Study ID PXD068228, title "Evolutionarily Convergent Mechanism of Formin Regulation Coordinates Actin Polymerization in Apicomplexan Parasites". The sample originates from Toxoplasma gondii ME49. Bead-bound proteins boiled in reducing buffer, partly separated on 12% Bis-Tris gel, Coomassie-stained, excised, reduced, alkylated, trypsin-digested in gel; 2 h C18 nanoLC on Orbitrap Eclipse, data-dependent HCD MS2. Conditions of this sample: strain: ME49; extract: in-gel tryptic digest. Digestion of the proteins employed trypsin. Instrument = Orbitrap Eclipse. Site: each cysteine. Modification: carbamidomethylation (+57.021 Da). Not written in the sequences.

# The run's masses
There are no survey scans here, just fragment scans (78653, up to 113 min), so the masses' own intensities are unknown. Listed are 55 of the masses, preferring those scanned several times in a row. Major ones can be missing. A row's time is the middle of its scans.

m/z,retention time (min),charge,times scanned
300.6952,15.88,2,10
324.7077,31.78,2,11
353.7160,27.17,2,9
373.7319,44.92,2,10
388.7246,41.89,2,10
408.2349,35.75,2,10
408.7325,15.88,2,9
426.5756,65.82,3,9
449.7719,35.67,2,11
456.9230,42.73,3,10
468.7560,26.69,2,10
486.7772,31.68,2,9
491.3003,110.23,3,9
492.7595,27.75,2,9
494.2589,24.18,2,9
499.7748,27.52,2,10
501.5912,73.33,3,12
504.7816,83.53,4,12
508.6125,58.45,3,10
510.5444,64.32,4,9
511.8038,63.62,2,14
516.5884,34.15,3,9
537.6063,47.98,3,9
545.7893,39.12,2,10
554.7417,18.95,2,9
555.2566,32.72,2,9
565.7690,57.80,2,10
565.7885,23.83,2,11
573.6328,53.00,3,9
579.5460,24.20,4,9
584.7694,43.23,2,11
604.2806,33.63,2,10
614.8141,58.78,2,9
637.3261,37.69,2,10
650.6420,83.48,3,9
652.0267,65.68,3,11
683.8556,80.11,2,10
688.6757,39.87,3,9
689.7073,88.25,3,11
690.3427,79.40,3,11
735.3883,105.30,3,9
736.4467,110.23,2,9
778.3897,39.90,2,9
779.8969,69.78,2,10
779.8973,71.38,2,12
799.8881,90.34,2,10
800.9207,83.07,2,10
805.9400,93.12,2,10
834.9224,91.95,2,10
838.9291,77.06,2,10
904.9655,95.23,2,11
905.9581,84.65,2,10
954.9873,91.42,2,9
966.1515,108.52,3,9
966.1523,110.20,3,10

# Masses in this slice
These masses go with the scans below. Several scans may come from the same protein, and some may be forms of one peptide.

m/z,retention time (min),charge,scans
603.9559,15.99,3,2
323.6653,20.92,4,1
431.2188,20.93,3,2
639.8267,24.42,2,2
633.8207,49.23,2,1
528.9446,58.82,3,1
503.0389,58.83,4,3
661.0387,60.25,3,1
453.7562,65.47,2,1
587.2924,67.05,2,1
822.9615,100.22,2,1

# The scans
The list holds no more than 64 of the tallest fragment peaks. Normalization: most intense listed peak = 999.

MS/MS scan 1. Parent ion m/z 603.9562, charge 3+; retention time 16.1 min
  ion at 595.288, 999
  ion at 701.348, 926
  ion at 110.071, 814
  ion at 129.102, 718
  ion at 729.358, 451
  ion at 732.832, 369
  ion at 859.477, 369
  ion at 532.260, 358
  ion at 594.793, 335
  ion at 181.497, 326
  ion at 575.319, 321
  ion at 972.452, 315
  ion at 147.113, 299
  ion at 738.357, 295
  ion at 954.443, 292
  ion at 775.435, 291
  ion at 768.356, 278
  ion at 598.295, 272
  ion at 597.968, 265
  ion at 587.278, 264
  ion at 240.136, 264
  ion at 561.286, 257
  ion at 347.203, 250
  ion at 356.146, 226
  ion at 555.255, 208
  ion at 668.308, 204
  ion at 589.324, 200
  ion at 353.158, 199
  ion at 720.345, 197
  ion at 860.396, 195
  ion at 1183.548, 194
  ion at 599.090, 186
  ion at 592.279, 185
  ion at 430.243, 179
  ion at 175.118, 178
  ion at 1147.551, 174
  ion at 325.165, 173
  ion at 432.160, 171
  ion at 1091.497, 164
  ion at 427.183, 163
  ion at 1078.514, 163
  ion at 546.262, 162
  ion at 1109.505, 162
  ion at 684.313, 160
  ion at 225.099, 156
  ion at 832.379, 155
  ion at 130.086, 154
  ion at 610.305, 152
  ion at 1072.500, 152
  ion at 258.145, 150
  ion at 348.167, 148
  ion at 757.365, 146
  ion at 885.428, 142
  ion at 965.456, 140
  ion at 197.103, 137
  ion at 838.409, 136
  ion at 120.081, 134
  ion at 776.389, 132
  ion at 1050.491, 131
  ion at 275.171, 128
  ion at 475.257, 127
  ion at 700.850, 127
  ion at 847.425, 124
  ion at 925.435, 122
Candidates:
1. GASHGTVQFSHPEEAQK (0.99)
From: Microtubule associated protein SPM1 (SPM1, S8F1Y1)
Peak identities: 110.071 imm(H), 120.081 imm(F), 129.102 y1-H2O, 130.086 y1-NH3, 147.113 y1, 197.103 int(SH-CO), 225.099 int(SH), 258.145 y2-NH3, 275.171 y2, 325.165 a4, 353.158 b4, 356.146 int(PEE), 427.183 int(PEEA), 475.257 y4, 532.260 y14^3, 546.262 b11-H2O^2, 555.255 b11^2, 587.278 y5-NH3, 592.279 b7-H2O, 594.793 b12-H2O^2, 610.305 b7, 668.308 b13^2, 684.313 y6-NH3, 700.850 y12^2, 701.348 y6, 720.345 b8-H2O, 729.358 y13^2, 732.832 b14^2, 738.357 b8, 768.356 b15^2, 832.379 b16^2, 838.409 y7, 885.428 b9, 925.435 y8, 954.443 b10-H2O, 972.452 b10, 1072.500 y9, 1091.497 b11-H2O, 1109.505 b11, 1183.548 y10-NH3

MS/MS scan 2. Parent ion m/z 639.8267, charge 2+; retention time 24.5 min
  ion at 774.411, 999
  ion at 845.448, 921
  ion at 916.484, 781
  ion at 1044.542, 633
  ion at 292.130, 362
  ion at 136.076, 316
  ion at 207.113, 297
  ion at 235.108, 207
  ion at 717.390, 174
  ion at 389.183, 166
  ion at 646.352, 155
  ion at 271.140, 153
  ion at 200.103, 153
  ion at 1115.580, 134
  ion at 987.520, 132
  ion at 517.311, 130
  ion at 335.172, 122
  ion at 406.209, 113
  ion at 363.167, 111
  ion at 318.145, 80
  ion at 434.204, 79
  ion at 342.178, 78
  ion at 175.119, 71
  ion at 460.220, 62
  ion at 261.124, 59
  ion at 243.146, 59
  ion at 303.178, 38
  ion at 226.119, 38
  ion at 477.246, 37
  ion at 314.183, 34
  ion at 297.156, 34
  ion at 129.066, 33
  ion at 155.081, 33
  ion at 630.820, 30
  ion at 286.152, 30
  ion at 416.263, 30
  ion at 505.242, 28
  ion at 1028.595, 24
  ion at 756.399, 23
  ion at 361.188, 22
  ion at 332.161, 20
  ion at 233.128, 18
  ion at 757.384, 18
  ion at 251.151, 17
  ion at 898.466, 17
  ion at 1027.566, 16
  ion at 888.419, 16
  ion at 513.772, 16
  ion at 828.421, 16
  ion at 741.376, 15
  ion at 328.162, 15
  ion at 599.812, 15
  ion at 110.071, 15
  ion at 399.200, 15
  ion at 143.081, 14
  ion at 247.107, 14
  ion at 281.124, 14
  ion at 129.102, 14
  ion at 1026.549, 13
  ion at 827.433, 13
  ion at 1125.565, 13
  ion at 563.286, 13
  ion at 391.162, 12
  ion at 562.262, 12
Candidates:
1. YAGAAAGAETIQR (0.99)
From: Microtubule associated protein SPM1 (SPM1, S8F1Y1)
Peak identities: 129.066 int(AG), 136.076 imm(Y), 143.081 int(AA), 175.119 y1, 200.103 int(AGA), 207.113 a2, 235.108 b2, 271.140 int(AGAA), 286.152 y2-NH3, 292.130 b3, 303.178 y2, 335.172 a4, 363.167 b4, 406.209 a5, 416.263 y3, 434.204 b5, 477.246 a6, 505.242 b6, 513.772 y11-H2O^2, 517.311 y4, 562.262 b7, 630.820 p-H2O^2, 646.352 y5, 717.390 y6, 756.399 y7-H2O, 757.384 y7-NH3, 774.411 y7, 827.433 y8-H2O, 828.421 y8-NH3, 845.448 y8, 898.466 y9-H2O, 916.484 y9, 987.520 y10, 1044.542 y11, 1115.580 y12

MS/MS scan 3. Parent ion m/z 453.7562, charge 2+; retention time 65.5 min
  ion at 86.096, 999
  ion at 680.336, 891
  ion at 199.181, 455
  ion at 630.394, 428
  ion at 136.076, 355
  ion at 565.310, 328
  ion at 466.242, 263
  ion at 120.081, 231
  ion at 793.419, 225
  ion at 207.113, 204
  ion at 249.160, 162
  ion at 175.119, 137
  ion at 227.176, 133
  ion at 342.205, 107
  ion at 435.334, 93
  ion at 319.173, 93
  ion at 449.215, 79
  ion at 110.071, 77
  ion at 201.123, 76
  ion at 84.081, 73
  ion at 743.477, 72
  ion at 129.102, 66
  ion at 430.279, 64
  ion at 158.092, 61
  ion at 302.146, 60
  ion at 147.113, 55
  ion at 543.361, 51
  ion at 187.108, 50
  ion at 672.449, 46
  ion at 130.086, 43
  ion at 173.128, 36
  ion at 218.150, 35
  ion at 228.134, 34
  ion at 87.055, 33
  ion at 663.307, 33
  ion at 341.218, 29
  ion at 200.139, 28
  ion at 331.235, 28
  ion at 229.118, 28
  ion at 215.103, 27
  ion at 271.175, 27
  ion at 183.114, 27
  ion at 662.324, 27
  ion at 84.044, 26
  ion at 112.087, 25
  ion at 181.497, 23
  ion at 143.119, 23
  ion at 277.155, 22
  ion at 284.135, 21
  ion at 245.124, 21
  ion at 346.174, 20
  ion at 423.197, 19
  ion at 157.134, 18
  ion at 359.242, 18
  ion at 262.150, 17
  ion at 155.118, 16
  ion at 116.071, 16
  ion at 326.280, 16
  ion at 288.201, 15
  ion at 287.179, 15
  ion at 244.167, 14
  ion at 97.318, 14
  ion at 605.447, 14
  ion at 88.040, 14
Candidates:
1. LLDVFGSR (0.99)
From: CRAL/TRIO domain protein (TGME49_213790, S8F5Z2)
Peak identities: 86.096 imm(L/I), 88.040 imm(D), 112.087 imm(R-NH3), 120.081 imm(F), 158.092 y1-NH3, 175.119 y1, 187.108 int(DV-CO), 199.181 a2, 201.123 int(LD-CO), 215.103 int(DV), 227.176 b2, 229.118 int(LD), 245.124 y2-NH3, 262.150 y2, 302.146 y3-NH3, 319.173 y3, 342.205 b3, 449.215 y4-NH3, 466.242 y4, 565.310 y5, 662.324 y6-H2O, 663.307 y6-NH3, 680.336 y6, 793.419 y7

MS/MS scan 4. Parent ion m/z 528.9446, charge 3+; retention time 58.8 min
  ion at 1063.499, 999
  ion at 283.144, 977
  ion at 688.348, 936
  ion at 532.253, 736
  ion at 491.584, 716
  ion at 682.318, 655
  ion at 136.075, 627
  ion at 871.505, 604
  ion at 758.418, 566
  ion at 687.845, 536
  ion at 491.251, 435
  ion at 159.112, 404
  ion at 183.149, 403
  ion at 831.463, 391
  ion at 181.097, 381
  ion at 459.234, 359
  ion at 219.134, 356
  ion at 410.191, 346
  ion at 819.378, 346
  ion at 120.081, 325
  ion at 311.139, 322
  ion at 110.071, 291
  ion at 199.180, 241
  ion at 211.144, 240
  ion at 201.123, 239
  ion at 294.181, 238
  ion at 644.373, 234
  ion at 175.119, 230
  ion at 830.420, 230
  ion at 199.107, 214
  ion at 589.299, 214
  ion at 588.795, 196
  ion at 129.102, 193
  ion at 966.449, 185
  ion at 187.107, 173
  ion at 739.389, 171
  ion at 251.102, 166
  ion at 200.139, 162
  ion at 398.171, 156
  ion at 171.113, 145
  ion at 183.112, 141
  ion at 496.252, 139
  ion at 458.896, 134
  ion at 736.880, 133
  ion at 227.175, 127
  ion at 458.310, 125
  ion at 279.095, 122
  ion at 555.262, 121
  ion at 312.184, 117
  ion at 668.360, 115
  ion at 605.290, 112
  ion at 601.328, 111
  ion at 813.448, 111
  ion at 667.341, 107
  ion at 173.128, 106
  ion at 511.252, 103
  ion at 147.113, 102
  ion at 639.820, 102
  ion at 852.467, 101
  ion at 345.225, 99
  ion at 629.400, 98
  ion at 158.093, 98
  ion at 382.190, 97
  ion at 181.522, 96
Candidates:
1. LPPTLPFHGESAYR (0.99)
From: Microtubule associated protein SPM1 (SPM1, S8F1Y1)
Peak identities: 110.071 imm(H), 120.081 imm(F), 136.075 imm(Y), 158.093 y1-NH3, 175.119 y1, 183.149 a2, 211.144 b2, 382.190 int(PFH), 410.191 y7^2, 458.896 y12^3, 491.251 y13^3, 491.584 y13^3 M+1, 496.252 y4, 532.253 y9^2, 682.318 y6, 687.845 y12^2, 819.378 y7, 966.449 y8, 1063.499 y9

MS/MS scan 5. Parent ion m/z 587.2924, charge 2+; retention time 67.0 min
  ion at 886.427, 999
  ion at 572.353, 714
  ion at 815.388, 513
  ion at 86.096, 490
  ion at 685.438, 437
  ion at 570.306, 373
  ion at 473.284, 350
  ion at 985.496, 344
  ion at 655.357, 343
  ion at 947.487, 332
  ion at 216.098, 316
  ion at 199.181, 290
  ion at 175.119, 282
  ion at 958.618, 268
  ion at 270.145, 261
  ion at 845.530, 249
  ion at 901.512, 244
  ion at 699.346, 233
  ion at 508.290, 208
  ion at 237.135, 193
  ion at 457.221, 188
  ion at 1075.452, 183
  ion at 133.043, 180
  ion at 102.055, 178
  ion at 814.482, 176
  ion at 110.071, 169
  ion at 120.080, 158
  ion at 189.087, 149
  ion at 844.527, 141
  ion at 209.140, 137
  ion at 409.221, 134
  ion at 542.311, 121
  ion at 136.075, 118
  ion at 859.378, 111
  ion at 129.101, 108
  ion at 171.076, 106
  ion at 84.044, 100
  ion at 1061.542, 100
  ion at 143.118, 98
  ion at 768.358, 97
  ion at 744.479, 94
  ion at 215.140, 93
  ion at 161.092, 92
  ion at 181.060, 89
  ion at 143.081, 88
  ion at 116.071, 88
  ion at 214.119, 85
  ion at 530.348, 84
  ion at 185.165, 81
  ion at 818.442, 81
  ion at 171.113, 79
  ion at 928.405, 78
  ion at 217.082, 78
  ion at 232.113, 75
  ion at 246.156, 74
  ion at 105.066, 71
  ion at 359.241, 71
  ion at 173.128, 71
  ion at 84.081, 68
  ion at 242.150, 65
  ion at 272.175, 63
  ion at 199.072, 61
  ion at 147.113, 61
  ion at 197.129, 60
Candidates:
1. STVACFVSFR (0.99)
From: CRAL/TRIO domain protein (TGME49_213790, S8F5Z2)
Peak identities: 120.080 imm(F), 133.043 imm(C(cam)), 161.092 a2, 171.076 b2-H2O, 175.119 y1, 189.087 b2, 270.145 b3-H2O, 409.221 y3, 508.290 y4, 655.357 y5, 815.388 y6, 886.427 y7, 985.496 y8

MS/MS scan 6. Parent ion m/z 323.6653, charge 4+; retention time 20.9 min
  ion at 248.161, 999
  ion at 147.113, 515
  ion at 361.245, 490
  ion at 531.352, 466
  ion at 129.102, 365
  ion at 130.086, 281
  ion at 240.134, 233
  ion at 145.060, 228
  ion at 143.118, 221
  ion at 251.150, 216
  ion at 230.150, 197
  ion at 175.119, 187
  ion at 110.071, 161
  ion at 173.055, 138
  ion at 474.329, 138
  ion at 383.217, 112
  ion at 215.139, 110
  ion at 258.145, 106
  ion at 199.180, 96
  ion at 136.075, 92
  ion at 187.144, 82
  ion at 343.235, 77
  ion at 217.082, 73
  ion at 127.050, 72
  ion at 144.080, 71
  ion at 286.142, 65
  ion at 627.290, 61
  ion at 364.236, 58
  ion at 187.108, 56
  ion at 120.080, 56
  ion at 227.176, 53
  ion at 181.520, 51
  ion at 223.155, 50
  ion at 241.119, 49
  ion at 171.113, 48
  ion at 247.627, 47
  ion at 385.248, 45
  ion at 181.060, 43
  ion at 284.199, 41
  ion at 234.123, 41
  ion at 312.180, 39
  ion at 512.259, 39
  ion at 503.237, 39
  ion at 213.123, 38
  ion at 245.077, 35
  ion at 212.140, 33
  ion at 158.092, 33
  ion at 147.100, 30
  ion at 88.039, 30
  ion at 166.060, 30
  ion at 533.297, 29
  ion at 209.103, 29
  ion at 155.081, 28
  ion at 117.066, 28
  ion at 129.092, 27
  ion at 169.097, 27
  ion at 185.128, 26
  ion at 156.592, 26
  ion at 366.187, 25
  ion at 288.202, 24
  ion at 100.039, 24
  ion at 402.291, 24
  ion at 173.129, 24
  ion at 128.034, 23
Candidates:
1. LHLSDVDEAHR (0.90)
From: Microtubule associated protein SPM1 (SPM1, S8F1Y1)
Peak identities: 88.039 imm(D), 110.071 imm(H), 156.592 y2^2, 158.092 y1-NH3, 175.119 y1, 223.155 a2, 247.627 y4-H2O^2, 251.150 b2, 312.180 y2, 364.236 b3, 366.187 y3-NH3, 383.217 y3, 512.259 y4, 627.290 y5

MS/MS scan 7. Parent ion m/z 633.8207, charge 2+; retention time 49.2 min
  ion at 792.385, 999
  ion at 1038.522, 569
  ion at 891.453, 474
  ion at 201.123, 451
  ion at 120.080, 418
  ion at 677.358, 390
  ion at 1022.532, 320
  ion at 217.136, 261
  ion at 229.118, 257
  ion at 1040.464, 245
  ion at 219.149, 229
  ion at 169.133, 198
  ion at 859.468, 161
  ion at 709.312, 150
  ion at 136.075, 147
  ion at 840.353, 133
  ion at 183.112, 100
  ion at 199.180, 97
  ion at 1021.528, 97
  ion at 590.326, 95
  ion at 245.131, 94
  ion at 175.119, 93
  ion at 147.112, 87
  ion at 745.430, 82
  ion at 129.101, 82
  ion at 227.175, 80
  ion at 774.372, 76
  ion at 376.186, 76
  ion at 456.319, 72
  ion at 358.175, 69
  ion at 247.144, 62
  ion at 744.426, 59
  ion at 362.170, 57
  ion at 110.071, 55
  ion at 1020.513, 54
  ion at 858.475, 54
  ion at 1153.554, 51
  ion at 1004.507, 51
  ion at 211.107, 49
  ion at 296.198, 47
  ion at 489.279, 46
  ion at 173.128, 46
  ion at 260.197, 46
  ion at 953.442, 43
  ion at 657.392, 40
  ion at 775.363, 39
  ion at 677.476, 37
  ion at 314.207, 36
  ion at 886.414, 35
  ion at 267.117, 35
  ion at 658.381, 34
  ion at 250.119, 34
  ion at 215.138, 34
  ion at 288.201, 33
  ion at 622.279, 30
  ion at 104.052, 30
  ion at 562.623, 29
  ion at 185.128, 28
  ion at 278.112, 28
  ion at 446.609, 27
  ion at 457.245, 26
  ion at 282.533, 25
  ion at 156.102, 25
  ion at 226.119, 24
Candidates:
1. EVFVDSTNSLR (0.99)
From: CRAL/TRIO domain protein (TGME49_213790, S8F5Z2)
Peak identities: 120.080 imm(F), 175.119 y1, 201.123 a2, 211.107 b2-H2O, 219.149 int(VF-CO), 229.118 b2, 247.144 int(VF), 288.201 y2, 358.175 b3-H2O, 362.170 int(FVD), 376.186 b3, 457.245 b4-H2O, 489.279 y4, 590.326 y5, 677.358 y6, 774.372 y7-H2O, 775.363 y7-NH3, 792.385 y7, 891.453 y8, 1020.513 y9-H2O, 1038.522 y9

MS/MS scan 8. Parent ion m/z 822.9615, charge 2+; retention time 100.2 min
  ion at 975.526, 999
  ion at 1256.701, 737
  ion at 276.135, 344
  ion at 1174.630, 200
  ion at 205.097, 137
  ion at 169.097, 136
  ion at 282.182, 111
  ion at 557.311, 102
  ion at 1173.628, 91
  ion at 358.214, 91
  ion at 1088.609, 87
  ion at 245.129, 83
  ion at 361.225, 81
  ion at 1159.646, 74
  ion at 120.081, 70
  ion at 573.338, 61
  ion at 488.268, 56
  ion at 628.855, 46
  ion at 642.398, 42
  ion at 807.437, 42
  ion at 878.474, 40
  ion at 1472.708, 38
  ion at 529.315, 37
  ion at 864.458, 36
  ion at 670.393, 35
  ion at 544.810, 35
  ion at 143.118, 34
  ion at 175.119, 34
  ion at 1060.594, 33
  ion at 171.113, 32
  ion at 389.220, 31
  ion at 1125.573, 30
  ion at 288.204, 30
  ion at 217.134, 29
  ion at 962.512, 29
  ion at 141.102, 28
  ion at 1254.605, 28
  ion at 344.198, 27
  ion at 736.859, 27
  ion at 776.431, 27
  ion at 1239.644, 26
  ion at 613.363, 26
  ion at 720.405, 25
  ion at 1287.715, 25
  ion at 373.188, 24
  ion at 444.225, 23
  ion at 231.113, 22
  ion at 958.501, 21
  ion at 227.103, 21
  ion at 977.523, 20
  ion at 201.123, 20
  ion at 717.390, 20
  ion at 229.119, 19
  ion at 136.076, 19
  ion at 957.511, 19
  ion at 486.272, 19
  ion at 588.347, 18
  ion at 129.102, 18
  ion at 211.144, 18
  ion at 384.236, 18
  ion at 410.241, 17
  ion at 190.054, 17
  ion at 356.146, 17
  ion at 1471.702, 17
Candidates:
1. FGALPALPASFPLTSR (0.99)
From: CRAL/TRIO domain protein (TGME49_213790, S8F5Z2)
Peak identities: 120.081 imm(F), 141.102 int(PA-CO), 169.097 int(PA), 175.119 y1, 205.097 b2, 211.144 int(LP), 217.134 int(FP-CO), 245.129 int(FP), 276.135 b3, 282.182 int(ALP), 358.214 int(FPL), 361.225 a4, 389.220 b4, 486.272 b5, 488.268 y9^2, 529.315 a6, 544.810 y10^2, 557.311 b6, 573.338 y5, 628.855 y12^2, 642.398 a7, 670.393 b7, 720.405 y6, 807.437 y7, 878.474 y8, 957.511 y9-H2O, 958.501 y9-NH3, 975.526 y9, 1088.609 y10, 1159.646 y11, 1256.701 y12
Another precursor seems to contribute: NEFEYWYPLDLR, charge 2, m/z 822.89; its peaks: 288.204 y2, 613.363 y5, 776.431 y6, 962.512 y7, 1125.573 y8

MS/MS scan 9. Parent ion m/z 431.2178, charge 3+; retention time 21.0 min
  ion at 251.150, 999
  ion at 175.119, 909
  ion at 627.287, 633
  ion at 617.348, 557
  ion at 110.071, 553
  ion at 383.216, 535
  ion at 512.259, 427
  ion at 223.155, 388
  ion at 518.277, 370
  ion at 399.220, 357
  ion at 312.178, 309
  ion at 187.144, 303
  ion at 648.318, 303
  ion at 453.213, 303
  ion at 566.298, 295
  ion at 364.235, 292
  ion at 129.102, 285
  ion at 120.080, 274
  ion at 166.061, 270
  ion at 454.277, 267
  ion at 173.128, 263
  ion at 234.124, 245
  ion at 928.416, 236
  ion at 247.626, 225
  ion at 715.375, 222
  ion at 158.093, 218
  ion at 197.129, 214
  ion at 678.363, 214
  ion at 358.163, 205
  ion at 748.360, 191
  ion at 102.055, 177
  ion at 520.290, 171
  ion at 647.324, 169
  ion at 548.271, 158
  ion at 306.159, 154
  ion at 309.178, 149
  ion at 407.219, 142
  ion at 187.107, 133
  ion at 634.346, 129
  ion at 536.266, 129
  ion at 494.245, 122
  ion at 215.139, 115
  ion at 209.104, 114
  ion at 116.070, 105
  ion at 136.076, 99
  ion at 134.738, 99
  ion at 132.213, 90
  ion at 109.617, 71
The same neutral mass as scan 6, at another charge and at about the same time. Recurring here: scan 6's b2, b3, y1, y2, y3, y4 and y5.
Candidates:
1. LHLSDVDEAHR (0.99)
From: Microtubule associated protein SPM1 (SPM1, S8F1Y1)
Peak identities: 102.055 imm(E), 110.071 imm(H), 158.093 y1-NH3, 175.119 y1, 209.104 int(AH), 223.155 a2, 247.626 y4-H2O^2, 251.150 b2, 312.178 y2, 364.235 b3, 383.216 y3, 453.213 int(HLSD), 494.245 y4-H2O, 512.259 y4, 566.298 b5, 627.287 y5, 928.416 y8

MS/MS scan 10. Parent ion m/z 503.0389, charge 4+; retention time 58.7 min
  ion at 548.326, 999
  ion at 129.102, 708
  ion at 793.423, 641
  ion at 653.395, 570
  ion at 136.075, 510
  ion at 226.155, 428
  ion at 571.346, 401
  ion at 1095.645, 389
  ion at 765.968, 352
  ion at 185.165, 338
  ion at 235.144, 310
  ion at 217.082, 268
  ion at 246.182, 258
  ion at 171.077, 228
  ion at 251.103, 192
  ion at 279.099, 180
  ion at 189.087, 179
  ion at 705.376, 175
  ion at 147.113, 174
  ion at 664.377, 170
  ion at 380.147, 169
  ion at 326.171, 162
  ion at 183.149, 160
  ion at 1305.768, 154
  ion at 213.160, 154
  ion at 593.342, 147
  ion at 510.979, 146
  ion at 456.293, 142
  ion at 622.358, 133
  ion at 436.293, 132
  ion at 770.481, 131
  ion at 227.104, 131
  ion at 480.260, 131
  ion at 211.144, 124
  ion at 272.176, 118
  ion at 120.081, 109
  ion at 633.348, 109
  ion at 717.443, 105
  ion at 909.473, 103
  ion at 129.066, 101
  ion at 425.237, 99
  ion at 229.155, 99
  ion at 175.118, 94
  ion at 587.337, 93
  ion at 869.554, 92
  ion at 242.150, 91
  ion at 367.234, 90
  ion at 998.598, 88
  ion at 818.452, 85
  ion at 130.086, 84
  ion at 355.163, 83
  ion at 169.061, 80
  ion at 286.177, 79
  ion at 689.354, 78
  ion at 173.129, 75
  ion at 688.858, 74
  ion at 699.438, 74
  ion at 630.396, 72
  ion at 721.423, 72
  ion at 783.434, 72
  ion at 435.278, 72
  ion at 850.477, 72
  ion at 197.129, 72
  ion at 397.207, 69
Candidates:
1. TDYVPKPLPEVAKPVEVK (0.99)
From: Microtubule associated protein SPM1 (SPM1, S8F1Y1)
Peak identities: 129.102 y1-H2O, 130.086 y1-NH3, 136.075 imm(Y), 147.113 y1, 183.149 int(PL-CO), 189.087 a2, 197.129 int(VP), 211.144 int(PL), 217.082 b2, 226.155 int(PK), 227.104 int(PE), 229.155 y2-NH3, 246.182 y2, 251.103 int(DY-CO), 279.099 int(DY), 286.177 y5^2, 326.171 int(PEV), 380.147 b3, 397.207 int(PEVA), 425.237 int(PVEV), 435.278 y8^2, 436.293 int(PKPL), 510.979 y14^3, 548.326 y10^2, 571.346 y5, 622.358 int(PEVAKP), 653.395 y12^2, 699.438 y6, 717.443 y13^2, 765.968 y14^2, 770.481 y7, 869.554 y8, 998.598 y9, 1095.645 y10, 1305.768 y12

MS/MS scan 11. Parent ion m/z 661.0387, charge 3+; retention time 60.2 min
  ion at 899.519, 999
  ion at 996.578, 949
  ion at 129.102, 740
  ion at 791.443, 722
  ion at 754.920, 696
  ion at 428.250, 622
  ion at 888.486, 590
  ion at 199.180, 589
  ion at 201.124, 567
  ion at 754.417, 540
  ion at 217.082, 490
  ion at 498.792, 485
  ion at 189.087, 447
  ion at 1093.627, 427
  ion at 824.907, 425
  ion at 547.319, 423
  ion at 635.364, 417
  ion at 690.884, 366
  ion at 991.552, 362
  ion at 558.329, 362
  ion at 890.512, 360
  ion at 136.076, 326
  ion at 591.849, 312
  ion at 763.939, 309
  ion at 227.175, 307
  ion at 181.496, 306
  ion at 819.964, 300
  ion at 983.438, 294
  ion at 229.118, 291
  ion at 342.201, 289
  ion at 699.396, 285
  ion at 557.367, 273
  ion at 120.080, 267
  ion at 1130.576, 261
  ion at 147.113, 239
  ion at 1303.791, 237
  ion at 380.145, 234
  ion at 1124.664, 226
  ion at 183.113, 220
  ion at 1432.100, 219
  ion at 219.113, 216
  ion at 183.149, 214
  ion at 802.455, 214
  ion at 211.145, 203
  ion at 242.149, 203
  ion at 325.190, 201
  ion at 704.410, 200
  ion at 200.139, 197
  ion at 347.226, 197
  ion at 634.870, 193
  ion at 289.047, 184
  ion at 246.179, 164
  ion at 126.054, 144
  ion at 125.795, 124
Candidates:
1. SEYVAKPLPPPVQTVEVK (0.99)
From: Microtubule associated protein SPM1 (SPM1, S8F1Y1)
Peak identities: 129.102 y1-H2O, 136.076 imm(Y), 147.113 y1, 189.087 a2, 217.082 b2, 246.179 y2, 325.190 int(PVQ), 380.145 b3, 428.250 int(VQTV), 498.792 y9^2, 547.319 y10^2, 754.417 b14^2, 754.920 b14^2 M+1, 802.455 y7, 888.486 b8, 899.519 y8, 996.578 y9, 1093.627 y10

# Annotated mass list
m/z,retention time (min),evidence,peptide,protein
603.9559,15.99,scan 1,GASHGTVQFSHPEEAQK,SPM1
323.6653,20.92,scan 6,LHLSDVDEAHR,SPM1
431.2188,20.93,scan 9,LHLSDVDEAHR,SPM1
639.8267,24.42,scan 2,YAGAAAGAETIQR,SPM1
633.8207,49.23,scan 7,EVFVDSTNSLR,CRAL/TRIO domain protein (S8F5Z2)
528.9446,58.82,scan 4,LPPTLPFHGESAYR,SPM1
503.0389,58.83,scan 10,TDYVPKPLPEVAKPVEVK,SPM1
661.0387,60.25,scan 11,SEYVAKPLPPPVQTVEVK,SPM1
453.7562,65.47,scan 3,LLDVFGSR,CRAL/TRIO domain protein (S8F5Z2)
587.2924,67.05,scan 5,STVACFVSFR,CRAL/TRIO domain protein (S8F5Z2)
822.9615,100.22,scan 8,FGALPALPASFPLTSR,CRAL/TRIO domain protein (S8F5Z2)

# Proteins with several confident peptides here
- Scans 1, 2, 4, 6, 9, 10 and 11: 6 peptides of Microtubule associated protein SPM1 (SPM1, S8F1Y1). These scans cover residues 52-81, 103-113, 203-234 and 249-266 of its 351 residues.
- Scans 3, 5, 7 and 8: 4 peptides of CRAL/TRIO domain protein (TGME49_213790, S8F5Z2). These scans cover residues 608-623, 921-931, 978-985 and 1298-1307 of its 1761 residues.